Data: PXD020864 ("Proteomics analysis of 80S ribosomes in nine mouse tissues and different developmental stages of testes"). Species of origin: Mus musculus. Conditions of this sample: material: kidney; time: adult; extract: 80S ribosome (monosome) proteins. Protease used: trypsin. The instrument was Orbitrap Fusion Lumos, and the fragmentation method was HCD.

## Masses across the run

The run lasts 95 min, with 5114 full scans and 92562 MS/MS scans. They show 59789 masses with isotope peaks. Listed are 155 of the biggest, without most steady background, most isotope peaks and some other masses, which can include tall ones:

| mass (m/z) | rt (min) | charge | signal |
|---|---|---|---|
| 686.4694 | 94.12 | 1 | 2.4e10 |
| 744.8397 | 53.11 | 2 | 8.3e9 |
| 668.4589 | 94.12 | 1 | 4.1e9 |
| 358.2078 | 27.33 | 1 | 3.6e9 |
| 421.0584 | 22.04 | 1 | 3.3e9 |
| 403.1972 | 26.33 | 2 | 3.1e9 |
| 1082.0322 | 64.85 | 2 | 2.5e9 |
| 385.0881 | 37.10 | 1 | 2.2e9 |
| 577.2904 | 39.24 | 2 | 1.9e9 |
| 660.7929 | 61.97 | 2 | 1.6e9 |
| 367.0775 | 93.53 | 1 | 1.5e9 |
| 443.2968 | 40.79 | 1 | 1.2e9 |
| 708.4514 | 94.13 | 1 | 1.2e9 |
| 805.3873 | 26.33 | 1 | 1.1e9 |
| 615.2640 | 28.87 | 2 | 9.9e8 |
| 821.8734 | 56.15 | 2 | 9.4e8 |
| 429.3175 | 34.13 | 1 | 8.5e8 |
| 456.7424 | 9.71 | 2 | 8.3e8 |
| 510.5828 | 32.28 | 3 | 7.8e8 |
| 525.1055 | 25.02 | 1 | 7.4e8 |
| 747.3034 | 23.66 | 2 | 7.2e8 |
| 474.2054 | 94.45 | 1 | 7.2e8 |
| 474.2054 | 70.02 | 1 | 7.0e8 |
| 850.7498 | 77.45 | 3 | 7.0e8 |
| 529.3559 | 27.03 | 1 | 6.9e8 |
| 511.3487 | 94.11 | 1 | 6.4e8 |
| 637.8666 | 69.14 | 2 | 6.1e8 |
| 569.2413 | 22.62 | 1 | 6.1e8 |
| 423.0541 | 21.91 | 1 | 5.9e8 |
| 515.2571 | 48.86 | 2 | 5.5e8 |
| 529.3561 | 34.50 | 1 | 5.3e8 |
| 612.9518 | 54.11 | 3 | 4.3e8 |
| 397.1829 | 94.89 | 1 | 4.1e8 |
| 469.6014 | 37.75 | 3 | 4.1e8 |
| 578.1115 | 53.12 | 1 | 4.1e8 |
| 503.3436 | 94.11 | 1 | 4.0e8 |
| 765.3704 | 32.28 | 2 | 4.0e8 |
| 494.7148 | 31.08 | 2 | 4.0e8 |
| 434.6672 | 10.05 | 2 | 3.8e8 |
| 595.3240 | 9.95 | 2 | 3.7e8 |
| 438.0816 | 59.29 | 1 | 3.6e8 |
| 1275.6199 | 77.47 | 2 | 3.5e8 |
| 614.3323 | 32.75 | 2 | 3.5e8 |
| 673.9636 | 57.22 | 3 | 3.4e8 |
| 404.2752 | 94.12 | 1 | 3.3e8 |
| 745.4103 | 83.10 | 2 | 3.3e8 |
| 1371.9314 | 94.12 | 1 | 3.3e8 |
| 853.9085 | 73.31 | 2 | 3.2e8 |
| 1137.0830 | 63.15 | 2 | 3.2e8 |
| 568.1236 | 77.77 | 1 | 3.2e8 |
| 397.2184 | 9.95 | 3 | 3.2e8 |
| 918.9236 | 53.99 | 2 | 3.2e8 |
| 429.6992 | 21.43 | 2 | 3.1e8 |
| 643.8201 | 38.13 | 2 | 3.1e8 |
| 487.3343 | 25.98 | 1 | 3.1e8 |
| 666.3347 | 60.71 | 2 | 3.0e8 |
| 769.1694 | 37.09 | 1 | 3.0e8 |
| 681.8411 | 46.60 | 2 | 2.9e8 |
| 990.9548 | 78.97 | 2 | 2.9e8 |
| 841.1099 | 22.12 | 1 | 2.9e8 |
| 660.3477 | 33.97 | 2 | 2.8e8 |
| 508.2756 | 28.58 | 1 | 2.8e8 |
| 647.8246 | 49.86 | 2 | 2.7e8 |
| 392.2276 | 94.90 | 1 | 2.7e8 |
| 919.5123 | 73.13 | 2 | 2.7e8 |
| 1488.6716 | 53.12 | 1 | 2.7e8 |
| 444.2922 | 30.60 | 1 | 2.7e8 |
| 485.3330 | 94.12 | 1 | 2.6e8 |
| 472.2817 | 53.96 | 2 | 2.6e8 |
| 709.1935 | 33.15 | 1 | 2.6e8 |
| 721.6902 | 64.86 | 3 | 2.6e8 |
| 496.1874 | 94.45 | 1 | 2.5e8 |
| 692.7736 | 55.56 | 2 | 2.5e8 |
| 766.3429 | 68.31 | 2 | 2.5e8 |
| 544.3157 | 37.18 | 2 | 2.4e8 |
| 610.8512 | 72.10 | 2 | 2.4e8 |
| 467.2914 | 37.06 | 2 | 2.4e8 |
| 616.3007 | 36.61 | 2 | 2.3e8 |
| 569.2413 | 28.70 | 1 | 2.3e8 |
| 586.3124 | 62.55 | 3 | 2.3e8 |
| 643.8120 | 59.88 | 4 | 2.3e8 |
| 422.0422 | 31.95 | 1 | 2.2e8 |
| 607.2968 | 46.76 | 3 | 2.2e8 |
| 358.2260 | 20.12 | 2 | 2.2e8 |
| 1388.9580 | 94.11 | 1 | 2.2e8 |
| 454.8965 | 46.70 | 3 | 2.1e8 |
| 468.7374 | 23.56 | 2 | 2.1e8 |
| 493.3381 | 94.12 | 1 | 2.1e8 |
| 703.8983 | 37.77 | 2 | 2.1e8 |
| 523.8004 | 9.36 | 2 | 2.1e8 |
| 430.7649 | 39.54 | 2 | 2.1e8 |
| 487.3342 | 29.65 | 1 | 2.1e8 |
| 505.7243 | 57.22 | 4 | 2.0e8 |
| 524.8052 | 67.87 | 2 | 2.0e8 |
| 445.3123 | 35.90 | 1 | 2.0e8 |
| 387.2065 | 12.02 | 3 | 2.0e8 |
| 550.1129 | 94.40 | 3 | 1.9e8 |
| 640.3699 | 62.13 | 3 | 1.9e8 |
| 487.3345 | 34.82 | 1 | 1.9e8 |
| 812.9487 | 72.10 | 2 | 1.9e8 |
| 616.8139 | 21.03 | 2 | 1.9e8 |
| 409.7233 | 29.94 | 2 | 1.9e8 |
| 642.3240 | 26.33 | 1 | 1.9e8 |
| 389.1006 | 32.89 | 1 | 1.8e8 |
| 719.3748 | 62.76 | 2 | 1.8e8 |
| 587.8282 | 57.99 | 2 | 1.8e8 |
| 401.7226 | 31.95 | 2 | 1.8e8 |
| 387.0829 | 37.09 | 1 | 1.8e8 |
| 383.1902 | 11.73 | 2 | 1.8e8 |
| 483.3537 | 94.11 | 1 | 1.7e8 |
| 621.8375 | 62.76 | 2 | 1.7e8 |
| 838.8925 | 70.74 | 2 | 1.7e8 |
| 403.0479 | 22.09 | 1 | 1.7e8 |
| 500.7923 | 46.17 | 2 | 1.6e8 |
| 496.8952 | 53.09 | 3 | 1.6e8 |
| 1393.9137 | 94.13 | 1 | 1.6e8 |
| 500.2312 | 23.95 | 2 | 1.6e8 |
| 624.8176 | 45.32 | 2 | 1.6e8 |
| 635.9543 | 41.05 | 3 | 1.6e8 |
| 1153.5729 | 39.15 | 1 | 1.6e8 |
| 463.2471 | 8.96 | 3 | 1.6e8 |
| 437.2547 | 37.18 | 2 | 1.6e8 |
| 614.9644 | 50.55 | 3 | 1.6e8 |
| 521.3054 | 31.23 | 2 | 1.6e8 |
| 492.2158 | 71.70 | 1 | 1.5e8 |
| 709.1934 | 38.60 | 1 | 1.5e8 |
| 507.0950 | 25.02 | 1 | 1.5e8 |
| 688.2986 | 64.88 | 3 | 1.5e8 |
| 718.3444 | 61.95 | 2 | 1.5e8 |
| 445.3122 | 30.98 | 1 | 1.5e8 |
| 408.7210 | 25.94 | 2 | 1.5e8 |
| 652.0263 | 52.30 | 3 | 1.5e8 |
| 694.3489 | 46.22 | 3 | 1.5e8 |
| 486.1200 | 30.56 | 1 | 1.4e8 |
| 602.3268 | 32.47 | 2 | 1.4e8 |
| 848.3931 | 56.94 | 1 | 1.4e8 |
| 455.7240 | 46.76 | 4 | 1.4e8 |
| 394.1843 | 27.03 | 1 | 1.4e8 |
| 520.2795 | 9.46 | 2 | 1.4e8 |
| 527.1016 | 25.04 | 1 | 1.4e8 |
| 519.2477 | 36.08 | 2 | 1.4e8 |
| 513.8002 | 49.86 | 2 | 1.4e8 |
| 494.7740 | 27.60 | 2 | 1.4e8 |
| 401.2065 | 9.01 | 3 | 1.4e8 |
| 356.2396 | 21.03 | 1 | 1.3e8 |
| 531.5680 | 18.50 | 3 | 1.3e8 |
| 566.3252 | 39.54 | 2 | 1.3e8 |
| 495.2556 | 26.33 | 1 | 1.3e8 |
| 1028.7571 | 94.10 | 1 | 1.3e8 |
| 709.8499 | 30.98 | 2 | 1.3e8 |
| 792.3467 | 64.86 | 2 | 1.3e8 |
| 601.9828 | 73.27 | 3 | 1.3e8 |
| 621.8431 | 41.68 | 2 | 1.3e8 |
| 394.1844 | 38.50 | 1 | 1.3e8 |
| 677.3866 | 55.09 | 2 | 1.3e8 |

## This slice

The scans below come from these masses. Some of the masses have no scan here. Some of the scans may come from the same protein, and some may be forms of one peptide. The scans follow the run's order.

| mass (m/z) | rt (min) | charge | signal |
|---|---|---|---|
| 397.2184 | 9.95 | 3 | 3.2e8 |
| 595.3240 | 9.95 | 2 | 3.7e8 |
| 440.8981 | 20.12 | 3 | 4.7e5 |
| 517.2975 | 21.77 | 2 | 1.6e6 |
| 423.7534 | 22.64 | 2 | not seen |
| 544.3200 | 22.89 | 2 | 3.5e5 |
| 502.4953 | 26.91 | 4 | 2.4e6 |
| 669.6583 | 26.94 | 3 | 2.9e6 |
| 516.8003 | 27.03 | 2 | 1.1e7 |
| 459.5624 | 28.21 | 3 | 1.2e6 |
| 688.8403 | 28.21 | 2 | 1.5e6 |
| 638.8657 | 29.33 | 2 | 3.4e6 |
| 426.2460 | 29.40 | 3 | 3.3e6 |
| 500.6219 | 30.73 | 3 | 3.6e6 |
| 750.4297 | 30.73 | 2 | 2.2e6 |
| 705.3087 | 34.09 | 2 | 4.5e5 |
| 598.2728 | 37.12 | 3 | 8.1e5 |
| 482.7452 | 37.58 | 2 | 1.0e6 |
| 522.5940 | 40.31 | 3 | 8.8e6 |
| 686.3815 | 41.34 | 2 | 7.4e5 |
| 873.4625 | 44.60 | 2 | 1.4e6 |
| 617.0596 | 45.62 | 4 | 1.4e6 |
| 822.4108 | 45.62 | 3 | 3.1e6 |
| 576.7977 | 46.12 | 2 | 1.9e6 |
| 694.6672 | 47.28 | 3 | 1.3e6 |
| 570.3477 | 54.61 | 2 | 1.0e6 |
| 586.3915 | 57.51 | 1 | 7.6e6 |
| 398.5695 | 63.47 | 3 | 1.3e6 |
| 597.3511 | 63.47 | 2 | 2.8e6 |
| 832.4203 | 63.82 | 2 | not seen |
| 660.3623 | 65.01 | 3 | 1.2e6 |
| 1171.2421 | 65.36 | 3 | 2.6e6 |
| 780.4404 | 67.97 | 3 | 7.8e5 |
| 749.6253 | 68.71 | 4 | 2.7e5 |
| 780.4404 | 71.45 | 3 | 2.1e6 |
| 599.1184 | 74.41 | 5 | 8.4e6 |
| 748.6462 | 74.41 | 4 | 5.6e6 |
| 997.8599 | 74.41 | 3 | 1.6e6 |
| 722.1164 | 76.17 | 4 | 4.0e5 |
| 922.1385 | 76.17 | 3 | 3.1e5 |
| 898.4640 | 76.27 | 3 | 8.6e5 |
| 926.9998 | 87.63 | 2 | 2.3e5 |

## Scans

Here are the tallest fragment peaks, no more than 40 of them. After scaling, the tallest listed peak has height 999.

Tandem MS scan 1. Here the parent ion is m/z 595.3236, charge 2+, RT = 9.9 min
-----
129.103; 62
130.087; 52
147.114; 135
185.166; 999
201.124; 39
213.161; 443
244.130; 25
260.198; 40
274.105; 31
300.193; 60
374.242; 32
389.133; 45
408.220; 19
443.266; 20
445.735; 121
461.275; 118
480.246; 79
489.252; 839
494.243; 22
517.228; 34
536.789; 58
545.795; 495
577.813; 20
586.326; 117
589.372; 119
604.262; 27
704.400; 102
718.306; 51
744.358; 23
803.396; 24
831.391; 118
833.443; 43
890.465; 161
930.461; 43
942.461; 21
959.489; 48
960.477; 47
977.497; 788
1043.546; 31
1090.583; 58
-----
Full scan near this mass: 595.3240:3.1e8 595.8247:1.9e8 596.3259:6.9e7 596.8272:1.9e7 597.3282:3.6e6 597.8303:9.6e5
Peaks accounted for: 147.114 -> y1, 260.198 -> y2, 374.242 -> y3, 461.275 -> y4, 589.372 -> y5, 704.400 -> y6, 833.443 -> y7, 890.465 -> y8, 445.735 -> y8^2, 977.497 -> y9, 489.252 -> y9^2, 1090.583 -> y10, 545.795 -> y10^2, 213.161 -> b2, 300.193 -> b3, 930.461 -> b9, 1043.546 -> b10, 129.103 -> y1-H2O, 130.087 -> y1-NH3, 443.266 -> y4-H2O, 408.220 -> y7-H2O^2, 959.489 -> y9-H2O, 960.477 -> y9-NH3, 480.246 -> y9-H2O^2, 536.789 -> y10-H2O^2, 185.166 -> a2, 586.326 -> p-H2O^2, 201.124 -> internal LS, 244.130 -> internal DK, 274.105 -> internal SGE, 389.133 -> internal SGED
ID: VLSGEDKSNIK (99%)
Protein: Alpha globin 1 (Hba-a1, Q91VB8)

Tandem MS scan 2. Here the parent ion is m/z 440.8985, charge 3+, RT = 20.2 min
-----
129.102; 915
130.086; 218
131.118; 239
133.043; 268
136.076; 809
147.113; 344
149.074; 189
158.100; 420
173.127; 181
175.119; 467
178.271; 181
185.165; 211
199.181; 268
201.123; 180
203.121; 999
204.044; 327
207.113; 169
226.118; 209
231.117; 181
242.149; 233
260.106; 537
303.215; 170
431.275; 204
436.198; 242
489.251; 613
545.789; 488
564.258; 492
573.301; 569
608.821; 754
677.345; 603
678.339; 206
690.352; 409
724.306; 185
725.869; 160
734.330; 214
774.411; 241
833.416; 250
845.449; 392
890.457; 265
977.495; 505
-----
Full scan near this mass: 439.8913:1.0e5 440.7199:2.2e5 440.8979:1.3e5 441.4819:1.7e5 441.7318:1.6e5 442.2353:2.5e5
Compared with scan 1, the neutral mass is about 131.04 Da heavier. Recurring here: that scan's y1, y8, y9, y9^2 and y10^2.
Peaks accounted for: 147.113 -> y1, 890.457 -> y8, 977.495 -> y9, 489.251 -> y9^2, 545.789 -> y10^2, 231.117 -> b2, 129.102 -> y1-H2O, 130.086 -> y1-NH3, 203.121 -> a2
ID: MVLSGEDKSNIK (90%)
Protein: Alpha globin 1 (Hba-a1, Q91VB8)

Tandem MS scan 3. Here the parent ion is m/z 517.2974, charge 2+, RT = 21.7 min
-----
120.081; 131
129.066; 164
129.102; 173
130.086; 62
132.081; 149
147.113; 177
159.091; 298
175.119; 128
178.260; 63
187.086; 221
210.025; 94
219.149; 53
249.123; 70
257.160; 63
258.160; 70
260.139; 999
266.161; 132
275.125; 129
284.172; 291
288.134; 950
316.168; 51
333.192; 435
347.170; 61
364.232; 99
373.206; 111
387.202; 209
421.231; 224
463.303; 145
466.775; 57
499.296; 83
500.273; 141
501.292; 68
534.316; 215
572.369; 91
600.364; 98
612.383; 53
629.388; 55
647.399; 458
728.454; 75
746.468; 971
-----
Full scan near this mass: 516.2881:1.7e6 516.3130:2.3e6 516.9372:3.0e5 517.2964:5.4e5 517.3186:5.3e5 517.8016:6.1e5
Peaks accounted for: 147.113 -> y1, 284.172 -> y2, 421.231 -> y3, 534.316 -> y4, 500.273 -> b4, 129.102 -> y1-H2O, 130.086 -> y1-NH3, 266.161 -> y2-H2O
ID: KLEELHHK (60%)
Protein: Serine/threonine-protein kinase N2 (Pkn2, Q8BWW9), if the peptide is right

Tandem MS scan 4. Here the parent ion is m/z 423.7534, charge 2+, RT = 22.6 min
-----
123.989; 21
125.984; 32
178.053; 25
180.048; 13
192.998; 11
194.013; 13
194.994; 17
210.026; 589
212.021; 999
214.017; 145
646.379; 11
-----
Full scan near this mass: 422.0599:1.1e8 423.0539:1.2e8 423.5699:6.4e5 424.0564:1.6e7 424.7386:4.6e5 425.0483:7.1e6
Peaks accounted for: none made
ID: no peptide assigned

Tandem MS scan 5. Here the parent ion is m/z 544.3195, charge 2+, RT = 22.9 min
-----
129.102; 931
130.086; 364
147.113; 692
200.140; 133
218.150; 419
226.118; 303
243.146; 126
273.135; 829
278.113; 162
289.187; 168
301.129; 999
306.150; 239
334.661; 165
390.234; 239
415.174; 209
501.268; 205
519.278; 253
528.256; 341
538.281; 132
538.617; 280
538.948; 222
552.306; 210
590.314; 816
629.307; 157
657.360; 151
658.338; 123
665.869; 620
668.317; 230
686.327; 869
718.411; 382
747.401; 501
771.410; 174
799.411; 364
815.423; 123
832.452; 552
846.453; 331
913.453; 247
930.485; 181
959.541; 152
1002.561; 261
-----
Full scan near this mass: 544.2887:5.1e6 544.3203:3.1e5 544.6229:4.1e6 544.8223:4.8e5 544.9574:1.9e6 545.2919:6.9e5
Peaks accounted for: 147.113 -> y1, 846.453 -> y8, 959.541 -> y9, 771.410 -> b7, 129.102 -> y1-H2O, 130.086 -> y1-NH3
ID: KIETEVAGLK (90%)
Protein: Mitochondrial calcium uniporter regulator 1 (Mcur1, Q9CXD6)
Likely interfering peptide: HYGGLTGLNKAETAAK, charge 3, m/z 544.29; its peaks: 218.150 -> y2, 289.187 -> y3, 301.129 -> b2, 390.234 -> y4, 415.174 -> b4, 519.278 -> y5, 528.256 -> b5, 590.314 -> y6, 629.307 -> b6, 686.327 -> b7, 718.411 -> y7, 799.411 -> b8, 832.452 -> y8, 913.453 -> b9, 1002.561 -> y10

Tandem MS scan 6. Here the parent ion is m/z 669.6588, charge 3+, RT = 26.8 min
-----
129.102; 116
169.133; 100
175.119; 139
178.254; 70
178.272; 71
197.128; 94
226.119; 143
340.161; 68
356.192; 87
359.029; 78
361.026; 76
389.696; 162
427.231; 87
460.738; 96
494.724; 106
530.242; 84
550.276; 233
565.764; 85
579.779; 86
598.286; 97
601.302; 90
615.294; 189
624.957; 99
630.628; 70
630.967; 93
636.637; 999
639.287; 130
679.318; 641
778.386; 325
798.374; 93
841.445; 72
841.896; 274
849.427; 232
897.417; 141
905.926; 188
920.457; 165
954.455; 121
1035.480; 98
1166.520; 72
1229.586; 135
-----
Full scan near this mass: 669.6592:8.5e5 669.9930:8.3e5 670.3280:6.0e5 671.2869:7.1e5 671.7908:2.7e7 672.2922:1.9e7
Peaks accounted for: 175.119 -> y1, 550.276 -> y4, 679.318 -> y5, 340.161 -> y5^2, 778.386 -> y6, 389.696 -> y6^2, 849.427 -> y7, 920.457 -> y8, 460.738 -> y8^2, 1035.480 -> y9, 1166.520 -> y10, 798.374 -> y14^2, 841.896 -> y15^2, 905.926 -> y16^2, 954.455 -> y17^2, 636.637 -> y17^3, 197.128 -> b2, 841.445 -> b8, 579.779 -> b11^2, 1229.586 -> b12, 615.294 -> b12^2, 639.287 -> y11-H2O^2, 897.417 -> y16-NH3^2, 169.133 -> a2, 226.119 -> internal PQ
ID: VPQSTKAEMDAAVESC(cam)KR (99%)
Protein: Methylmalonate-semialdehyde/malonate-semialdehyde dehydrogenase [acylating], mitochondrial (Aldh6a1, Q9EQ20)

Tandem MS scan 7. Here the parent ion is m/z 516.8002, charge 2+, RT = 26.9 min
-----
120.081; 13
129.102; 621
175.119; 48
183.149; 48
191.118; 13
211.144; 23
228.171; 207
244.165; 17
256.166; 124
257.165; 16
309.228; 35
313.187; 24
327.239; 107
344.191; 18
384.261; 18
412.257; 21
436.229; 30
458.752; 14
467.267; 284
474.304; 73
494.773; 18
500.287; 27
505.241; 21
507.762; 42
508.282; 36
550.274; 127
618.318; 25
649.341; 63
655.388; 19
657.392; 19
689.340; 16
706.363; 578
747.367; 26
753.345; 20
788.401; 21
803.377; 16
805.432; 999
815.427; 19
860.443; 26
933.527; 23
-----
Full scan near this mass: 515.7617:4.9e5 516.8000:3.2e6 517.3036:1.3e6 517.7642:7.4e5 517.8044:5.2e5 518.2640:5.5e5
Peaks accounted for: 175.119 -> y1, 436.229 -> y4, 550.274 -> y5, 649.341 -> y6, 706.363 -> y7, 805.432 -> y8, 933.527 -> y9, 467.267 -> y9^2, 228.171 -> b2, 327.239 -> b3, 384.261 -> b4, 689.340 -> y7-NH3, 788.401 -> y8-NH3, 458.752 -> y9-NH3^2, 211.144 -> b2-NH3, 309.228 -> b3-H2O, 256.166 -> internal VGV, 120.081 -> imm F
ID: VKVGVNGFGR (99%)
Protein: Glyceraldehyde-3-phosphate dehydrogenase (Gapdh, P16858)

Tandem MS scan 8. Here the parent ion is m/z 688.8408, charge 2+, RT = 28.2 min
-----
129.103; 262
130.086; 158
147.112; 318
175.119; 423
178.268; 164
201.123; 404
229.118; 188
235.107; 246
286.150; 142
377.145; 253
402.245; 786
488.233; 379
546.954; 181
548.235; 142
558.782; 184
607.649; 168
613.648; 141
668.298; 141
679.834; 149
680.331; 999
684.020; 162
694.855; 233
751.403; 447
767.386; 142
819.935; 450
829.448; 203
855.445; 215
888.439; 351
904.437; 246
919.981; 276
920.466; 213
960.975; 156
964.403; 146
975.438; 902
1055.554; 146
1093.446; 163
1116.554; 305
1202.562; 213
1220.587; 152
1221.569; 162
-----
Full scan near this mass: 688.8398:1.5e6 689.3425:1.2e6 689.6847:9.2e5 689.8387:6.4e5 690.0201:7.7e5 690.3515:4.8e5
Peaks accounted for: 175.119 -> y1, 402.245 -> y3, 829.448 -> y8, 1220.587 -> y11, 548.235 -> b4, 975.438 -> b9, 1202.562 -> b11, 286.150 -> y2-NH3, 679.834 -> p-H2O^2, 680.331 -> p-NH3^2
ID: RMMEVAAADVQR (90%)
Protein: Cytosolic non-specific dipeptidase (Cndp2, Q9D1A2)

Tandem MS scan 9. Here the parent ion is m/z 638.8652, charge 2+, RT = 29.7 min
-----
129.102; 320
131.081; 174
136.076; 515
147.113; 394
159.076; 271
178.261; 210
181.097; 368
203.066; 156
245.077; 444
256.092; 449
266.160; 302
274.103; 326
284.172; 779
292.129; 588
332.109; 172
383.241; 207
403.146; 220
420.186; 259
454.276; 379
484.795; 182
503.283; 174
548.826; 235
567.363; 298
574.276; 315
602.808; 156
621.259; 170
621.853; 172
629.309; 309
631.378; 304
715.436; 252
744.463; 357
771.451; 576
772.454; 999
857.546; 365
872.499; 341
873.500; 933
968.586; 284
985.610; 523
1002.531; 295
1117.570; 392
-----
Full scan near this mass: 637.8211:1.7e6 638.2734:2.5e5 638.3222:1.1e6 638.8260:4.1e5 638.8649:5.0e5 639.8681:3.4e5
Peaks accounted for: 147.113 -> y1, 503.283 -> y4, 631.378 -> y5, 744.463 -> y6, 857.546 -> y7, 985.610 -> y8, 292.129 -> b2, 420.186 -> b3, 129.102 -> y1-H2O, 968.586 -> y8-NH3, 484.795 -> y8-NH3^2, 548.826 -> y9-NH3^2, 136.076 -> imm Y
ID: YQQLIKENLK (99%)
Protein: Methylmalonate-semialdehyde/malonate-semialdehyde dehydrogenase [acylating], mitochondrial (Aldh6a1, Q9EQ20)
Likely interfering peptide: ASDETGFIAVHK, charge 2, m/z 637.82; its peaks: 159.076 -> b2, 274.103 -> b3, 284.172 -> y2, 383.241 -> y3, 403.146 -> b4, 454.276 -> y4, 567.363 -> y5, 771.451 -> y7, 872.499 -> y8

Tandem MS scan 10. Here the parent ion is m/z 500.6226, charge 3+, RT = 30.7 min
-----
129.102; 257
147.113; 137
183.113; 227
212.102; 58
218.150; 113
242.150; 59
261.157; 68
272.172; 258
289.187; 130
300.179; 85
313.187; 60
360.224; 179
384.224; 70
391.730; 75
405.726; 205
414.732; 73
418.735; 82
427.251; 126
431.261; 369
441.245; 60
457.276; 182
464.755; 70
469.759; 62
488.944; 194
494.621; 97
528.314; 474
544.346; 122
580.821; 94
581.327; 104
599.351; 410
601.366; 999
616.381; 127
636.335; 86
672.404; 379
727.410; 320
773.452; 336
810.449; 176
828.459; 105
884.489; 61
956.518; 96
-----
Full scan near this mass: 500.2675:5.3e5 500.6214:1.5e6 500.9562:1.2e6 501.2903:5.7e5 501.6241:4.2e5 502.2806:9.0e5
Peaks accounted for: 147.113 -> y1, 218.150 -> y2, 289.187 -> y3, 360.224 -> y4, 431.261 -> y5, 544.346 -> y6, 601.366 -> y7, 672.404 -> y8, 773.452 -> y9, 457.276 -> b5, 528.314 -> b6, 599.351 -> b7, 300.179 -> b7^2, 727.410 -> b8, 828.459 -> b9, 414.732 -> b9^2, 956.518 -> b11, 129.102 -> y1-H2O, 884.489 -> y10-NH3, 810.449 -> b9-H2O, 405.726 -> b9-H2O^2, 441.245 -> b10-H2O^2, 469.759 -> b11-H2O^2, 494.621 -> p-H2O^3, 242.150 -> internal GIA, 313.187 -> internal GIAA, 384.224 -> internal IAAQ
ID: KGTGIAAQTAGIAAAAK (99%)
Protein: Small ribosomal subunit protein uS11m (Mrps11, Q9DCA2)

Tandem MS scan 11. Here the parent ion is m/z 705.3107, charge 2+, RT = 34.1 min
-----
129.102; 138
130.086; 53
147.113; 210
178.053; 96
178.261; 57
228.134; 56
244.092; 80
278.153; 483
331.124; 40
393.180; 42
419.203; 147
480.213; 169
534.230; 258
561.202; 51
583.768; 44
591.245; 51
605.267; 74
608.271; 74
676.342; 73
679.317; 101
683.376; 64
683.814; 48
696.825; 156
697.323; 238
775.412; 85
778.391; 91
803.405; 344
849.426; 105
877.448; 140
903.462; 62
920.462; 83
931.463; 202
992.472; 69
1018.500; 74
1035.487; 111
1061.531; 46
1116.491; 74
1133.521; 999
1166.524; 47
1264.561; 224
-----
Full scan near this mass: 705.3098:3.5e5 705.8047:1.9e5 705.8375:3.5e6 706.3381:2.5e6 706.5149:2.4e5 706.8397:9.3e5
Peaks accounted for: 679.317 -> y5, 778.391 -> y6, 849.426 -> y7, 920.462 -> y8, 1035.487 -> y9, 1166.524 -> y10, 583.768 -> y10^2, 244.092 -> b2, 561.202 -> b5
ID: (carb)-AEMDAAVESC(cam)KR (35%)
Protein: Methylmalonate-semialdehyde/malonate-semialdehyde dehydrogenase [acylating], mitochondrial (Aldh6a1, Q9EQ20), if the peptide is right

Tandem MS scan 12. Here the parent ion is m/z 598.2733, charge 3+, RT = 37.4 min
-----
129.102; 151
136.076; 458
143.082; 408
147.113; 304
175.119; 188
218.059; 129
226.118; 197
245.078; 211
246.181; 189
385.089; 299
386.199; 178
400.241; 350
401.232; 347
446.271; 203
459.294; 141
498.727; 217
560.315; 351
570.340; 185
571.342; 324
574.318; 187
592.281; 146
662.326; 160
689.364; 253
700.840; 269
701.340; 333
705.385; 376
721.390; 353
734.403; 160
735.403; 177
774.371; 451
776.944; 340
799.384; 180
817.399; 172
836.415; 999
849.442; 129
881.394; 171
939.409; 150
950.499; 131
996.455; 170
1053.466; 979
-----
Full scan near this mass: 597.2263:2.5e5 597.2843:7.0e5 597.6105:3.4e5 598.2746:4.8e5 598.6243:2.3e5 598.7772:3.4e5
Peaks accounted for: 175.119 -> y1, 446.271 -> y4, 560.315 -> y5, 689.364 -> y6, 939.409 -> b8, 136.076 -> imm Y
ID: LEEHEAETYENGLTR picked at isotope +2 (75%) or LEEHEAETYEN(deam)GLTR picked at isotope +1 (5%)
Either deamidation, or the instrument picked a heavier isotope.
Protein: Leucine-rich repeat-containing protein 19 (Lrrc19, Q8BZT5), if the peptide is right

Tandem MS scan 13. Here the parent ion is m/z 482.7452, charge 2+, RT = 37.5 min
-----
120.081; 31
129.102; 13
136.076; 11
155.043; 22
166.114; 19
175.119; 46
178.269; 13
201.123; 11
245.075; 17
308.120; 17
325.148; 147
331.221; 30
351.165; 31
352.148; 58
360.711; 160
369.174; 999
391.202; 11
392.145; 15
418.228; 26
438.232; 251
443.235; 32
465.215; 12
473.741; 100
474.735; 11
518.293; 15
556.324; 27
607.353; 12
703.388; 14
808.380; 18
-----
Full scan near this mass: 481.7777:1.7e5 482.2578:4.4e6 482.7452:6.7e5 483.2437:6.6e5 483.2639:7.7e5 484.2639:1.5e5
Peaks accounted for: 175.119 -> y1, 331.221 -> y2, 360.711 -> y5^2, 418.228 -> y6^2, 245.075 -> b2, 392.145 -> b3, 443.235 -> y3-NH3, 556.324 -> y4-NH3, 703.388 -> y5-NH3, 473.741 -> p-H2O^2, 120.081 -> imm F
ID: EDFLERR (98%)
Protein: Small ribosomal subunit protein uS4 (Rps9, Q6ZWN5)

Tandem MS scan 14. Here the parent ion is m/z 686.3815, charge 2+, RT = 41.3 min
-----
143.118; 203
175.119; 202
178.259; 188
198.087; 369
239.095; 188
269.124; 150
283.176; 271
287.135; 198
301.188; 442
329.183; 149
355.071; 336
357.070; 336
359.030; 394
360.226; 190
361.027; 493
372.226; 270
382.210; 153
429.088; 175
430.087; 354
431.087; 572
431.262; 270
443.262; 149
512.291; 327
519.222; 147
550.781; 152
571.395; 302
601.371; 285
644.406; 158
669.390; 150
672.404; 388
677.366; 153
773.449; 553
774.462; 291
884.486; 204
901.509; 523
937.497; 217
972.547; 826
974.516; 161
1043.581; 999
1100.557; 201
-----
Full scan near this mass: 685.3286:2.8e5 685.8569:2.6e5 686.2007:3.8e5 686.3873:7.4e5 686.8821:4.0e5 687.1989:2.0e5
Relative to scan 10, this peptide measures about 128.10 Da lighter. The peaks in common include scan 10's y4, y5, y7, y8 and y9. Moved by the same mass: that scan's b5 to 329.183 (b4 here).
Peaks accounted for: 360.226 -> y4, 431.262 -> y5, 601.371 -> y7, 672.404 -> y8, 773.449 -> y9, 901.509 -> y10, 972.547 -> y11, 1043.581 -> y12, 329.183 -> b4, 884.486 -> y10-NH3, 198.087 -> b3-H2O, 382.210 -> b5-H2O, 301.188 -> a4, 677.366 -> p-H2O^2
ID: GTGIAAQTAGIAAAAK (99%)
Protein: Small ribosomal subunit protein uS11m (Mrps11, Q9DCA2)

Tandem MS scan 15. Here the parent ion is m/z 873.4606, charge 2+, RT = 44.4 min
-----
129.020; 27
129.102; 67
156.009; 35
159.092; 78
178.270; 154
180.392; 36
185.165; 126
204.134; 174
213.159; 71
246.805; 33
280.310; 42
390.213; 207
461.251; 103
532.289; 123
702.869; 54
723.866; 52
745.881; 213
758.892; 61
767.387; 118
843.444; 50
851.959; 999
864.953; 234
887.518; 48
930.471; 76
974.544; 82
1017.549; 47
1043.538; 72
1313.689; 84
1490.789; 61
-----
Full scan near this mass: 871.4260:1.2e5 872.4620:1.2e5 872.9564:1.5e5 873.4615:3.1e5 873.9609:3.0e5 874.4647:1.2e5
Relative to scan 1, this peptide measures about 556.27 Da heavier. The peaks in common include scan 1's b2 and b10. Shifted by that mass, divided by the ion's charge: that scan's y4 to 1017.549 (y9 here), y8^2 to 723.866 (y13^2 here), y9^2 to 767.387 (y14^2 here).
Peaks accounted for: 204.134 -> y2, 390.213 -> y3, 461.251 -> y4, 532.289 -> y5, 1017.549 -> y9, 723.866 -> y13^2, 767.387 -> y14^2, 213.159 -> b2, 1043.538 -> b10, 129.102 -> y1-H2O, 185.165 -> a2, 864.953 -> p-NH3^2, 159.092 -> imm W
ID: VLSGEDKSNIK(carb)AAWGK (70%) or VLSGEDK(carb)SNIKAAWGK (15%)
Too few site-determining ions to place the modification firmly.
Protein: Alpha globin 1 (Hba-a1, Q91VB8)

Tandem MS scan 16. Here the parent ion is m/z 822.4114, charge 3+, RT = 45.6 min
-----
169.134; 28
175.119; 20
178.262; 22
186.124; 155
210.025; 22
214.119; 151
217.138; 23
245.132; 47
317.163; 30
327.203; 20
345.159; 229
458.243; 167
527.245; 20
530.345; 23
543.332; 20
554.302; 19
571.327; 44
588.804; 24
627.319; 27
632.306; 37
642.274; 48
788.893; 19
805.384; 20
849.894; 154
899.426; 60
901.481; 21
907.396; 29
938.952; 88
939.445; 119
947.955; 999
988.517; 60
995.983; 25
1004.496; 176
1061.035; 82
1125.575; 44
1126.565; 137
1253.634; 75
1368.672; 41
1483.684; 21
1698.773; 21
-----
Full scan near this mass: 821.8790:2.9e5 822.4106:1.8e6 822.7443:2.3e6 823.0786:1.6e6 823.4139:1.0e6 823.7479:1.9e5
Peaks accounted for: 175.119 -> y1, 530.345 -> y4, 901.481 -> y7, 988.517 -> y8, 1125.575 -> y9, 1253.634 -> y11, 627.319 -> y11^2, 1368.672 -> y12, 1483.684 -> y13, 1698.773 -> y16, 849.894 -> y16^2, 899.426 -> y17^2, 947.955 -> y18^2, 1004.496 -> y19^2, 1061.035 -> y20^2, 1126.565 -> y21^2, 214.119 -> b2, 345.159 -> b3, 458.243 -> b4, 571.327 -> b5, 938.952 -> y18-H2O^2, 939.445 -> y18-NH3^2, 995.983 -> y19-NH3^2, 554.302 -> b5-NH3, 186.124 -> a2, 317.163 -> a3, 543.332 -> a5, 217.138 -> internal ML-CO, 245.132 -> internal ML, 527.245 -> internal PVGSAD
ID: NVMLLPVGSADDGAHSQNEKLNR (99%)
Protein: Cytosolic non-specific dipeptidase (Cndp2, Q9D1A2)

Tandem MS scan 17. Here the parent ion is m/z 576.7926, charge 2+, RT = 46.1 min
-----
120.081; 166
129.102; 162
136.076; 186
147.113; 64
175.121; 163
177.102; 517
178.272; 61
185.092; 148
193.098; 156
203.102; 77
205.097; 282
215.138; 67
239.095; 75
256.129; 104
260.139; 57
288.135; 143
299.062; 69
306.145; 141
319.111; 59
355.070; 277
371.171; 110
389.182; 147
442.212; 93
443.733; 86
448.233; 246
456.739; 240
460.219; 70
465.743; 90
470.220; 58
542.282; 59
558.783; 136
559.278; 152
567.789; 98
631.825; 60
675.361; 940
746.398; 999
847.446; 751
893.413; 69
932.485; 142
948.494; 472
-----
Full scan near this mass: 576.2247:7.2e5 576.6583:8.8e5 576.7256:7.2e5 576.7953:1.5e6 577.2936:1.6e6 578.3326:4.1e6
Peaks accounted for: 175.121 -> y1, 448.233 -> y3, 675.361 -> y5, 746.398 -> y6, 847.446 -> y7, 948.494 -> y8, 205.097 -> b2, 306.145 -> b3, 465.743 -> y8-H2O^2, 288.135 -> b3-H2O, 389.182 -> b4-H2O, 460.219 -> b5-H2O, 177.102 -> a2, 567.789 -> p-H2O^2, 185.092 -> internal TT-H2O, 203.102 -> internal TT, 120.081 -> imm F
ID: GFTTAVQC(cam)LR (99%)
Protein: 1-acyl-sn-glycerol-3-phosphate acyltransferase gamma (Agpat3, Q9D517)

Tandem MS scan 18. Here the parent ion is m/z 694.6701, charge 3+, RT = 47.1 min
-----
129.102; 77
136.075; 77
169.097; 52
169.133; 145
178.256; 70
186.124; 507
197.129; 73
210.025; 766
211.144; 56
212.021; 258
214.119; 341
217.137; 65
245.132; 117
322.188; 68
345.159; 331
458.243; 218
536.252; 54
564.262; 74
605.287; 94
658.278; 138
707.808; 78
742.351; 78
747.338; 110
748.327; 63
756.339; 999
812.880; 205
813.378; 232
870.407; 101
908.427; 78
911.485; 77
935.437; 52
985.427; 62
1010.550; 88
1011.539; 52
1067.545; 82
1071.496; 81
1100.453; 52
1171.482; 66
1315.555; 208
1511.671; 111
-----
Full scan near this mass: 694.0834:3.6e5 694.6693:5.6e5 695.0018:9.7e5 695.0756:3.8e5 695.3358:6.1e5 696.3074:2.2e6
Compared with scan 16, this peptide measures about 383.22 Da lighter. The peaks in common include that scan's b2, b3 and b4. Shifted by that mass: that scan's y8 to 605.287 (y5 here), y9 to 742.351 (y6 here), y11 to 870.407 (y8 here), y12 to 985.427 (y9 here), y13 to 1100.453 (y10 here).
Peaks accounted for: 605.287 -> y5, 742.351 -> y6, 813.378 -> y7, 870.407 -> y8, 985.427 -> y9, 1100.453 -> y10, 1171.482 -> y11, 1315.555 -> y13, 658.278 -> y13^2, 707.808 -> y14^2, 1511.671 -> y15, 756.339 -> y15^2, 812.880 -> y16^2, 214.119 -> b2, 345.159 -> b3, 458.243 -> b4, 129.102 -> y1-H2O, 747.338 -> y15-H2O^2, 186.124 -> a2, 169.133 -> internal PV-CO, 197.129 -> internal PV, 211.144 -> internal LP, 217.137 -> internal ML-CO, 245.132 -> internal ML
ID: NVMLLPVGSADDGAHSQNEK (99%)
Protein: Cytosolic non-specific dipeptidase (Cndp2, Q9D1A2)

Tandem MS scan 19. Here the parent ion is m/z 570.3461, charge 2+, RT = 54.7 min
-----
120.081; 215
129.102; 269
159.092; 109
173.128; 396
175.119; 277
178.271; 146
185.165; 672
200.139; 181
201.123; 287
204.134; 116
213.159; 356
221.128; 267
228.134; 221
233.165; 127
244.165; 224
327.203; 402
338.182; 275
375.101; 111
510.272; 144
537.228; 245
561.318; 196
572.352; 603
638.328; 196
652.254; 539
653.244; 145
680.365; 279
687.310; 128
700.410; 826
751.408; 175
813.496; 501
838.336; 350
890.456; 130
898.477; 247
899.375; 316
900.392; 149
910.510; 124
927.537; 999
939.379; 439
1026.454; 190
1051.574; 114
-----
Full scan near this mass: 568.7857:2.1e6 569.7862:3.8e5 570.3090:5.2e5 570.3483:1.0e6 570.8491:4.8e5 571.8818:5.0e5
Peaks accounted for: 175.119 -> y1, 572.352 -> y5, 700.410 -> y6, 813.496 -> y7, 927.537 -> y8, 213.159 -> b2, 327.203 -> b3, 910.510 -> y8-NH3, 185.165 -> a2, 200.139 -> internal LN-CO, 228.134 -> internal LN
ID: VLNLQGNLIR (99%)
Protein: Leucine-rich repeat-containing protein 19 (Lrrc19, Q8BZT5)

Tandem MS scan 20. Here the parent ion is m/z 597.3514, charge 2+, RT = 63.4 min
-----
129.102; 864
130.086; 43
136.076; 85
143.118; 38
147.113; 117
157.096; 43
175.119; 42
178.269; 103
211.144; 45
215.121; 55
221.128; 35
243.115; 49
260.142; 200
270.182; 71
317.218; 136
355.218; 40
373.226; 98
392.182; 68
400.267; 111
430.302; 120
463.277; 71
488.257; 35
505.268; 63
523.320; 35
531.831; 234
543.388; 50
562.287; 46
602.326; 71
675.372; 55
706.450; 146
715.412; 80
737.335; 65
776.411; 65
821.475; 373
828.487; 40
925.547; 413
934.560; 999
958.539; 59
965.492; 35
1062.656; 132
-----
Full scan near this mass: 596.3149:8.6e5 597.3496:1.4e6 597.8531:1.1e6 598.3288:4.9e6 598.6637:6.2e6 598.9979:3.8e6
Peaks accounted for: 147.113 -> y1, 317.218 -> y3, 430.302 -> y4, 543.388 -> y5, 706.450 -> y6, 821.475 -> y7, 934.560 -> y8, 1062.656 -> y9, 531.831 -> y9^2, 260.142 -> b2, 373.226 -> b3, 488.257 -> b4, 129.102 -> y1-H2O, 130.086 -> y1-NH3, 523.320 -> y9-NH3^2, 243.115 -> b2-NH3, 355.218 -> b3-H2O, 392.182 -> internal LDY, 505.268 -> internal LDYI, 136.076 -> imm Y
ID: MKLDYILGLK (99%)
Protein: Small ribosomal subunit protein uS4 (Rps9, Q6ZWN5)

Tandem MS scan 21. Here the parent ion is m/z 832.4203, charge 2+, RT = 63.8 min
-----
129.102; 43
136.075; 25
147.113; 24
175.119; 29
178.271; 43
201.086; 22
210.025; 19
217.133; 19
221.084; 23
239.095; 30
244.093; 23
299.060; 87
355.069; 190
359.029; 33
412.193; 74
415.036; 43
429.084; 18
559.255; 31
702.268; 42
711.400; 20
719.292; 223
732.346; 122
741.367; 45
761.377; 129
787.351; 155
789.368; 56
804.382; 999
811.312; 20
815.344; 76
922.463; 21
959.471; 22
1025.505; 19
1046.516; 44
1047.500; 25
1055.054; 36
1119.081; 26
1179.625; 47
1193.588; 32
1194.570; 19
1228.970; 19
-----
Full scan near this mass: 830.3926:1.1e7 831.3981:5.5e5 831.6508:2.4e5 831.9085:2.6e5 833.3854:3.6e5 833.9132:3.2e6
Peaks accounted for: 175.119 -> y1, 732.346 -> y7, 959.471 -> y9, 1046.516 -> y10, 1193.588 -> y11, 201.086 -> b2
ID: EAVGLFSQVPSGVC(cam)GR picked at isotope +1 (75%)
Protein: SH3 domain and tetratricopeptide repeats 1 (Sh3tc1, G3X9F6), if the peptide is right

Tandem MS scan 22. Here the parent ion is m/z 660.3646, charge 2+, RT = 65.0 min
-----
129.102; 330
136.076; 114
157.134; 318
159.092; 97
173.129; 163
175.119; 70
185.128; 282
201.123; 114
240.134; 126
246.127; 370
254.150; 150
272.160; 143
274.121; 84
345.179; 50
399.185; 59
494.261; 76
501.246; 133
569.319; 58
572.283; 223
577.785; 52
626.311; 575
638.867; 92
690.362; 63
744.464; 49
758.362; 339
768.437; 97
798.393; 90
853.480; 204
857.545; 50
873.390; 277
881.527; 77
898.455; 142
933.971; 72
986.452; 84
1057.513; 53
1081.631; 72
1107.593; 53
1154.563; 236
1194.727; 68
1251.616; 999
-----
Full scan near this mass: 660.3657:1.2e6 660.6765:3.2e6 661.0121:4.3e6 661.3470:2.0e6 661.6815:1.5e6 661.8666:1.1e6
Peaks accounted for: 744.464 -> y6, 857.545 -> y7, 129.102 -> y1-H2O, 136.076 -> imm Y
ID: (carb)-YQQLIKENLK (40%)
Protein: Methylmalonate-semialdehyde/malonate-semialdehyde dehydrogenase [acylating], mitochondrial (Aldh6a1, Q9EQ20), if the peptide is right

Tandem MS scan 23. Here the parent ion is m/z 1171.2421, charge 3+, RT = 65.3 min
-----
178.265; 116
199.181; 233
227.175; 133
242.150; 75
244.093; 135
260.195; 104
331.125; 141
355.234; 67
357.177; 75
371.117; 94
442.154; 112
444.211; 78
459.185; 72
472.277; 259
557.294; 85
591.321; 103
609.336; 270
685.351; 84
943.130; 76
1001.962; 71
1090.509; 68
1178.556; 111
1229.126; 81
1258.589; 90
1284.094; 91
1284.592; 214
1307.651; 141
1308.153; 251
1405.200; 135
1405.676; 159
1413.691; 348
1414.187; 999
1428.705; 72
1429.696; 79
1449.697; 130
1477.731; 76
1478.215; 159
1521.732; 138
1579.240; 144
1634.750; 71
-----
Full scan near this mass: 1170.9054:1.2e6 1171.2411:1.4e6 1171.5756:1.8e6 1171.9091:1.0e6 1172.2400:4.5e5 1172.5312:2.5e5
Peaks accounted for: 260.195 -> y2, 472.277 -> y4, 609.336 -> y5, 1258.589 -> y10, 1428.705 -> y12, 1001.962 -> y17^2, 1308.153 -> y23^2, 1414.187 -> y25^2, 1449.697 -> y26^2, 1478.215 -> y27^2, 1521.732 -> y28^2, 1579.240 -> y29^2, 227.175 -> b2, 355.234 -> b3, 557.294 -> b5, 685.351 -> b7, 591.321 -> y5-H2O, 1405.676 -> y25-NH3^2, 1634.750 -> y30-NH3^2, 199.181 -> a2, 242.150 -> internal LQ, 244.093 -> internal QD, 331.125 -> internal QDS, 357.177 -> internal LQD, 444.211 -> internal LQDS, 1429.696 -> y12 M+1
ID: LLQDSGAPDGTLN(deam)IIHGQHDAVNFIC(cam)DHPDIK (60%) or LLQDSGAPDGTLNIIHGQHDAVNFIC(cam)DHPDIK picked at isotope +1 (15%)
Either deamidation, or the instrument picked a heavier isotope.
Protein: Methylmalonate-semialdehyde/malonate-semialdehyde dehydrogenase [acylating], mitochondrial (Aldh6a1, Q9EQ20), if the peptide is right

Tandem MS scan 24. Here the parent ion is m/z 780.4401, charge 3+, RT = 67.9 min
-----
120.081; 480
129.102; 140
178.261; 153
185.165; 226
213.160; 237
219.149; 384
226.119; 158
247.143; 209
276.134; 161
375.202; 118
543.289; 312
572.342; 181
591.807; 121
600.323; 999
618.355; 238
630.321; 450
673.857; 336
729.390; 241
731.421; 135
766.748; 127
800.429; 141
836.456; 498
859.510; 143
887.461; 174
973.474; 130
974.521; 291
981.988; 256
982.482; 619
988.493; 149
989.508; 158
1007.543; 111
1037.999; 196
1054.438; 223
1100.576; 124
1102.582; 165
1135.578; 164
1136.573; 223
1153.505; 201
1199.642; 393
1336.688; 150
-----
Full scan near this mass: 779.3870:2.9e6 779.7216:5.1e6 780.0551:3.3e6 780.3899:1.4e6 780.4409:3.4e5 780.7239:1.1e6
Peaks accounted for: 572.342 -> y5, 1100.576 -> y9, 836.456 -> y14^2, 1007.543 -> y17^2, 213.160 -> b2, 129.102 -> y1-H2O, 185.165 -> a2, 120.081 -> imm F
ID: LVINGK(carb)PITIFQERDPTNIK (35%)
Protein: Glyceraldehyde-3-phosphate dehydrogenase (Gapdh, P16858), if the peptide is right

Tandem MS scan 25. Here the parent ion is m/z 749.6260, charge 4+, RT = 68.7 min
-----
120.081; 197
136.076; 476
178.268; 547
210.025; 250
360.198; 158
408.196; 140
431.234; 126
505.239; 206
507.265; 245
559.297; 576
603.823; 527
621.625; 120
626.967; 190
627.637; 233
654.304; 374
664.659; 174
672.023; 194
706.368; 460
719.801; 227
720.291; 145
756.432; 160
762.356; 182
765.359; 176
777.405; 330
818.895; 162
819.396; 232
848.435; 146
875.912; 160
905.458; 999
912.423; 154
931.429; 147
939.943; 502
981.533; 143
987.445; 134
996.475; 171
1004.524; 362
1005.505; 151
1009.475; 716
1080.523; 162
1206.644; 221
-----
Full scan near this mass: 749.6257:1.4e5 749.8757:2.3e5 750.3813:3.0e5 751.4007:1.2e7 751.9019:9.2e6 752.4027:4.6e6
Peaks accounted for: 360.198 -> y3, 431.234 -> y4, 559.297 -> y6, 706.368 -> y7, 777.405 -> y8, 848.435 -> y9, 905.458 -> y10, 1004.524 -> y11, 408.196 -> b4, 507.265 -> b5, 654.304 -> b6, 762.356 -> b14^2, 818.895 -> b15^2, 875.912 -> b16^2, 939.943 -> b17^2, 626.967 -> b17^3, 996.475 -> b18^2, 664.659 -> b18^3, 931.429 -> b17-NH3^2, 120.081 -> imm F, 819.396 -> b15^2 M+1
ID: NHGVVM(ox)PDANKENTLNQLVGAAFGAAGQR (99%)
Protein: Methylmalonate-semialdehyde/malonate-semialdehyde dehydrogenase [acylating], mitochondrial (Aldh6a1, Q9EQ20)

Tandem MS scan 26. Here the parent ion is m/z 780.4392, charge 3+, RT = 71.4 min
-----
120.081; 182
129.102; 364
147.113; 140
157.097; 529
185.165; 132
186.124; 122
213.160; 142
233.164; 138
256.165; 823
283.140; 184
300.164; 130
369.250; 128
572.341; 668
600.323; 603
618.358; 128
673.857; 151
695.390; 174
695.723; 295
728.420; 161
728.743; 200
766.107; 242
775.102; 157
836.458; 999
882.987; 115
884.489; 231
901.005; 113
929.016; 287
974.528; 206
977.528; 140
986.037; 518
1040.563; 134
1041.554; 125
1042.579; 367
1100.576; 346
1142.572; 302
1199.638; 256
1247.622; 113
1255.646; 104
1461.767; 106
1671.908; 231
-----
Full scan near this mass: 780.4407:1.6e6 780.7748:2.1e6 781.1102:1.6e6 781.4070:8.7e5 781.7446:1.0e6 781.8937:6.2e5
Peaks accounted for: 147.113 -> y1, 572.341 -> y5, 1100.576 -> y9, 1461.767 -> y12, 1671.908 -> y14, 836.458 -> y14^2, 929.016 -> y16^2, 986.037 -> y17^2, 1042.579 -> y18^2, 695.390 -> y18^3, 157.097 -> b1, 256.165 -> b2, 369.250 -> b3, 884.489 -> b15^2, 1040.563 -> b18^2, 977.528 -> y17-NH3^2, 974.528 -> b17-H2O^2, 129.102 -> a1, 185.165 -> internal VI-CO, 186.124 -> internal GK, 213.160 -> internal VI, 120.081 -> imm F, 695.723 -> y18^3 M+1
ID: (carb)-LVINGKPITIFQERDPTNIK (90%)
Protein: Glyceraldehyde-3-phosphate dehydrogenase (Gapdh, P16858)

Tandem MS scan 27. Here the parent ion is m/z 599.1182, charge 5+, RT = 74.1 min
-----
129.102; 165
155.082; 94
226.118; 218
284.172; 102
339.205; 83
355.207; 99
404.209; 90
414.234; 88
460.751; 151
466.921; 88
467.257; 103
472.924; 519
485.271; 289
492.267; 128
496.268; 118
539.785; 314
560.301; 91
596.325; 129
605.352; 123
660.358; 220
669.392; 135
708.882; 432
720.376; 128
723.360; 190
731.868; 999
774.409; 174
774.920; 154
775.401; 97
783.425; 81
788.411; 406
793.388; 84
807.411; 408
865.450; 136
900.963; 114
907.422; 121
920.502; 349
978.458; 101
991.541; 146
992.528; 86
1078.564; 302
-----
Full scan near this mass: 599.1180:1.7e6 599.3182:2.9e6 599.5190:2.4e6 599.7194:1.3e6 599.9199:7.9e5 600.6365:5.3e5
Peaks accounted for: 284.172 -> y2, 355.207 -> y3, 492.267 -> y4, 605.352 -> y5, 720.376 -> y6, 807.411 -> y7, 404.209 -> y7^2, 920.502 -> y8, 460.751 -> y8^2, 991.541 -> y9, 496.268 -> y9^2, 1078.564 -> y10, 539.785 -> y10^2, 596.325 -> y11^2, 660.358 -> y13^2, 708.882 -> y14^2, 472.924 -> y14^3, 414.234 -> b4, 485.271 -> b5, 669.392 -> b7, 560.301 -> b12^2, 731.868 -> b15^2, 788.411 -> b16^2, 865.450 -> b18^2, 900.963 -> b19^2, 129.102 -> y1-H2O, 467.257 -> b5-H2O, 723.360 -> b15-NH3^2, 155.082 -> internal PG, 226.118 -> internal PGA, 339.205 -> internal LPGA
ID: KVADALANAAGHLDDLPGALSALSDLHAHK (99%)
Protein: Alpha globin 1 (Hba-a1, Q91VB8)

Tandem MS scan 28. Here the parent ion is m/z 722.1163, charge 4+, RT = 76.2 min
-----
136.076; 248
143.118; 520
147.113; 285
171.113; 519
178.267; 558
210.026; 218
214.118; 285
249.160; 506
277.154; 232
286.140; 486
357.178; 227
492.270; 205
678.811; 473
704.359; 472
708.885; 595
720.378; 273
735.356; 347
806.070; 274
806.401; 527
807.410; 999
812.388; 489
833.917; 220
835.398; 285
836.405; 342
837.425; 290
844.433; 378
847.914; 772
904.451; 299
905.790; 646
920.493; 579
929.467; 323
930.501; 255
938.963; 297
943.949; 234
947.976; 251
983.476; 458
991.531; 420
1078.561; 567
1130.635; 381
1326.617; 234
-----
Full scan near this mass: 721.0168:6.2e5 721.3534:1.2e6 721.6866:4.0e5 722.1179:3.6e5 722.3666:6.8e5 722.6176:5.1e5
Against scan 27, this peptide measures about 106.12 Da lighter. The peaks in common include that scan's y4, y6, y7, y8, y9, y10 and y14^2. Moved by the same mass, divided by the ion's charge: scan 27's b15^2 to 678.811 (b14^2 here), b16^2 to 735.356 (b15^2 here), b18^2 to 812.388 (b17^2 here), b19^2 to 847.914 (b18^2 here).
Peaks accounted for: 147.113 -> y1, 492.270 -> y4, 720.378 -> y6, 807.410 -> y7, 920.493 -> y8, 991.531 -> y9, 1078.561 -> y10, 708.885 -> y14^2, 806.070 -> y24^3, 905.790 -> y27^3, 929.467 -> y28^3, 171.113 -> b2, 286.140 -> b3, 357.178 -> b4, 678.811 -> b14^2, 735.356 -> b15^2, 812.388 -> b17^2, 847.914 -> b18^2, 904.451 -> b19^2, 947.976 -> b20^2, 983.476 -> b21^2, 938.963 -> b20-H2O^2, 143.118 -> a2, 806.401 -> y24^3 M+1
ID: VADALANAAGHLDDLPGALSALSDLHAHK plus a sodium ion in place of a proton (+21.982 Da), site not determined (90%)
Protein: Alpha globin 1 (Hba-a1, Q91VB8)

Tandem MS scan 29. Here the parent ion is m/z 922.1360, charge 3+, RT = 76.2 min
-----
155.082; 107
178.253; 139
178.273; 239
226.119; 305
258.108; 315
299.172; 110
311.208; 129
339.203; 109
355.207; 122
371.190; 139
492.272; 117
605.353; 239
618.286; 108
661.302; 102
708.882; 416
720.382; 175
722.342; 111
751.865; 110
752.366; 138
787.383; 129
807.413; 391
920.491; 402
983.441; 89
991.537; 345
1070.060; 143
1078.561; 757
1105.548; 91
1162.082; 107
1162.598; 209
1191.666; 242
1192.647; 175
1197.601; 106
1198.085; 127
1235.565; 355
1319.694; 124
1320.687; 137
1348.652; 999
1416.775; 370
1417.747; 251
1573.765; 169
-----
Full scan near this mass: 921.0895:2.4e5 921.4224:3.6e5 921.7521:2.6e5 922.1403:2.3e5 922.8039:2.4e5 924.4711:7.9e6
Compared with scan 27, this peptide measures about 227.17 Da lighter. Shared peaks include scan 27's y4, y5, y6, y7, y8, y9, y10 and y14^2. Moved by the same mass, divided by the ion's charge: that scan's b5 to 258.108 (b3 here), b15^2 to 618.286 (b13^2 here), b18^2 to 751.865 (b16^2 here), b19^2 to 787.383 (b17^2 here).
Peaks accounted for: 355.207 -> y3, 492.272 -> y4, 605.353 -> y5, 720.382 -> y6, 807.413 -> y7, 920.491 -> y8, 991.537 -> y9, 1078.561 -> y10, 1191.666 -> y11, 1319.694 -> y13, 1416.775 -> y14, 708.882 -> y14^2, 1162.082 -> y23^2, 1197.601 -> y24^2, 258.108 -> b3, 371.190 -> b4, 1235.565 -> b13, 618.286 -> b13^2, 1348.652 -> b14, 751.865 -> b16^2, 1573.765 -> b17, 787.383 -> b17^2, 155.082 -> internal PG, 226.119 -> internal PGA, 299.172 -> internal LAN, 339.203 -> internal LPGA, 752.366 -> b16^2 M+1, 1320.687 -> y13 M+1
ID: ADALANAAGHLDDLPGALSALSDLHAHK (99%)
Protein: Alpha globin 1 (Hba-a1, Q91VB8)

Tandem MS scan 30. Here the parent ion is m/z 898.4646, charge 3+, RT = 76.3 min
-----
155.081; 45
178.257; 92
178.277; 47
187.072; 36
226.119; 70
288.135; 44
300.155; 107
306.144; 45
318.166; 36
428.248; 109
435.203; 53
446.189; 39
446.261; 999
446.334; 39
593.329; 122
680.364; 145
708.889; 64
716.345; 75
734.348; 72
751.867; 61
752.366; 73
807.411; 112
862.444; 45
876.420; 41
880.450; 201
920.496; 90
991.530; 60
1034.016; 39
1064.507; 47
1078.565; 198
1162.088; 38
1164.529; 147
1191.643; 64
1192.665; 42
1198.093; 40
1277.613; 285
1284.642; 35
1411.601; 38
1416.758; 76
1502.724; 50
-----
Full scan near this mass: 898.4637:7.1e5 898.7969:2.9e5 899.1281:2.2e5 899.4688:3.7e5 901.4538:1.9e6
Relative to scan 29, this peptide measures about 71.01 Da lighter. Recurring here: scan 29's y7, y8, y9, y10, y11, y14, y14^2 and y23^2. Moved by the same mass, divided by the ion's charge: scan 29's b13 to 1164.529 (b12 here), b14 to 1277.613 (b13 here), b16^2 to 716.345 (b15^2 here), b17 to 1502.724 (b16 here), b17^2 to 751.867 (b16^2 here).
Peaks accounted for: 807.411 -> y7, 920.496 -> y8, 991.530 -> y9, 1078.565 -> y10, 1191.643 -> y11, 1416.758 -> y14, 708.889 -> y14^2, 880.450 -> y17^2, 1162.088 -> y23^2, 187.072 -> b2, 300.155 -> b3, 1164.529 -> b12, 1277.613 -> b13, 716.345 -> b15^2, 1502.724 -> b16, 751.867 -> b16^2, 155.081 -> internal PG, 226.119 -> internal PGA, 752.366 -> b16^2 M+1
ID: DALANAAGHLDDLPGALSALSDLHAHK (90%)
Protein: Alpha globin 1 (Hba-a1, Q91VB8)

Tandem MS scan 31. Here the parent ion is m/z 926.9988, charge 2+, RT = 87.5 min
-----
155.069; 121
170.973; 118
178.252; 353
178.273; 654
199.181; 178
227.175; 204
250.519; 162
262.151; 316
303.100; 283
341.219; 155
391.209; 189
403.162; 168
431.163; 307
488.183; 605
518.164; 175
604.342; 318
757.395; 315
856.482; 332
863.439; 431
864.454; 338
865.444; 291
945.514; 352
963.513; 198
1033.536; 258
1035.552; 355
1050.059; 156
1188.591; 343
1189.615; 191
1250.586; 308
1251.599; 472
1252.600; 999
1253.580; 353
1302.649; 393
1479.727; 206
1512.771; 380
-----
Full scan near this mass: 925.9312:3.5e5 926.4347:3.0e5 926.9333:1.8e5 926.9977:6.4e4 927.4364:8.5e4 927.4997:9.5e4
Peaks accounted for: 262.151 -> y2, 945.514 -> y8, 1188.591 -> y10, 1302.649 -> y11, 1512.771 -> y13, 227.175 -> b2, 341.219 -> b3, 199.181 -> a2
ID: ILNPLNGWEQLAELSR (90%)
Protein: Napsin-A (Napsa, O09043)

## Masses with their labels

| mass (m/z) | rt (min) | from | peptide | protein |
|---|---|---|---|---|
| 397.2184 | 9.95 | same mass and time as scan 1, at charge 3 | VLSGEDKSNIK | Hba-a1 |
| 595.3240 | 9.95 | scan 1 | VLSGEDKSNIK | Hba-a1 |
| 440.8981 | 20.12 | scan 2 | MVLSGEDKSNIK | Hba-a1 |
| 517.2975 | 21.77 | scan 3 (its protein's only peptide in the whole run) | KLEELHHK (uncertain) | Pkn2, if the peptide is right (rests on one peptide) |
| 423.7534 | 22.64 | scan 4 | unlabelled | - |
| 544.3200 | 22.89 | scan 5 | KIETEVAGLK | Mcur1 |
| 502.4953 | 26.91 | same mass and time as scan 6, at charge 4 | VPQSTKAEMDAAVESC(cam)KR | Aldh6a1 |
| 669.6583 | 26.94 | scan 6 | VPQSTKAEMDAAVESC(cam)KR | Aldh6a1 |
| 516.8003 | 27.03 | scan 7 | VKVGVNGFGR | Gapdh |
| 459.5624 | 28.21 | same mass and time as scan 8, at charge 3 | RMMEVAAADVQR | Cndp2 |
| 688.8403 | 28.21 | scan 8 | RMMEVAAADVQR | Cndp2 |
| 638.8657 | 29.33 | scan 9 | YQQLIKENLK | Aldh6a1 |
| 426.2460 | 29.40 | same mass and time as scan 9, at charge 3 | YQQLIKENLK | Aldh6a1 |
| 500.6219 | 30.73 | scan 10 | KGTGIAAQTAGIAAAAK | Mrps11 |
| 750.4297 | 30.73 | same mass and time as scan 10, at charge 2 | KGTGIAAQTAGIAAAAK | Mrps11 |
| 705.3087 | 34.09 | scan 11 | (carb)-AEMDAAVESC(cam)KR (only a guess) | Aldh6a1, if the peptide is right |
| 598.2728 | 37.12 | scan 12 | LEEHEAETYENGLTR picked at isotope +2 (uncertain) | Lrrc19, if the peptide is right |
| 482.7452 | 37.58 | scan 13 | EDFLERR | Rps9 |
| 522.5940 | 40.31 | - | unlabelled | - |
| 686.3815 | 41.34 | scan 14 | GTGIAAQTAGIAAAAK | Mrps11 |
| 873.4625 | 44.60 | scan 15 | VLSGEDKSNIK(carb)AAWGK (site uncertain) | Hba-a1 |
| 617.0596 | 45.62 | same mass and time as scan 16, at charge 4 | NVMLLPVGSADDGAHSQNEKLNR | Cndp2 |
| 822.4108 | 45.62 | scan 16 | NVMLLPVGSADDGAHSQNEKLNR | Cndp2 |
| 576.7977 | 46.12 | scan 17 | GFTTAVQC(cam)LR | Agpat3 |
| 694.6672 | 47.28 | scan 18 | NVMLLPVGSADDGAHSQNEK | Cndp2 |
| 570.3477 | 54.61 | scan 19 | VLNLQGNLIR | Lrrc19 |
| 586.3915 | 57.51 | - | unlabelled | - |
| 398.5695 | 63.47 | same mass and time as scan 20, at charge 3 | MKLDYILGLK | Rps9 |
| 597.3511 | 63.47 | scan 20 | MKLDYILGLK | Rps9 |
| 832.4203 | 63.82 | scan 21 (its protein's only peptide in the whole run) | EAVGLFSQVPSGVC(cam)GR picked at isotope +1 (uncertain) | Sh3tc1, if the peptide is right (rests on one peptide) |
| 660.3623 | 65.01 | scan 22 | (carb)-YQQLIKENLK (only a guess) | Aldh6a1, if the peptide is right |
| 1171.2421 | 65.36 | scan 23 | LLQDSGAPDGTLN(deam)IIHGQHDAVNFIC(cam)DHPDIK (uncertain) | Aldh6a1, if the peptide is right |
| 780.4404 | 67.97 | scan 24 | LVINGK(carb)PITIFQERDPTNIK (only a guess) | Gapdh, if the peptide is right |
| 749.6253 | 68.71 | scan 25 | NHGVVM(ox)PDANKENTLNQLVGAAFGAAGQR | Aldh6a1 |
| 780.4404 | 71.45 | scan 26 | (carb)-LVINGKPITIFQERDPTNIK | Gapdh |
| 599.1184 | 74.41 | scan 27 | KVADALANAAGHLDDLPGALSALSDLHAHK | Hba-a1 |
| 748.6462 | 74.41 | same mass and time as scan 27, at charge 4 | KVADALANAAGHLDDLPGALSALSDLHAHK | Hba-a1 |
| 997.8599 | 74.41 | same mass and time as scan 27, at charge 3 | KVADALANAAGHLDDLPGALSALSDLHAHK | Hba-a1 |
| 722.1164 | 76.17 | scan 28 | VADALANAAGHLDDLPGALSALSDLHAHK, carrying a sodium ion in place of a proton (+21.982 Da) at an undetermined site | Hba-a1 |
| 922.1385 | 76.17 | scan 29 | ADALANAAGHLDDLPGALSALSDLHAHK | Hba-a1 |
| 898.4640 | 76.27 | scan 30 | DALANAAGHLDDLPGALSALSDLHAHK | Hba-a1 |
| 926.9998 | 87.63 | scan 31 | ILNPLNGWEQLAELSR | Napsa |

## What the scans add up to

- Scans 1, 2, 15, 27, 28, 29 and 30: 7 peptides of Alpha globin 1 (Hba-a1, Q91VB8). These scans cover residues 1-17 and 62-91 of its 142 residues.
- Scans 6, 9 and 25: 3 peptides of Methylmalonate-semialdehyde/malonate-semialdehyde dehydrogenase [acylating], mitochondrial (Aldh6a1, Q9EQ20). These scans cover residues 71-88, 108-117 and 288-316 of its 535 residues. Scans 11, 22 and 23 may belong here too.
- Scans 7 and 26: 2 peptides of Glyceraldehyde-3-phosphate dehydrogenase (Gapdh, P16858). These scans cover residues 2-11 and 65-84 of its 333 residues. Scan 24 may belong here too.
- Scans 8, 16 and 18: 3 peptides of Cytosolic non-specific dipeptidase (Cndp2, Q9D1A2). These scans cover residues 43-54 and 431-453 of its 475 residues.
- Scans 10 and 14: 2 peptides of Small ribosomal subunit protein uS11m (Mrps11, Q9DCA2). These scans cover residues 119-135 of its 191 residues.
- Scans 13 and 20: 2 peptides of Small ribosomal subunit protein uS4 (Rps9, Q6ZWN5). These scans cover residues 92-101 and 103-109 of its 194 residues.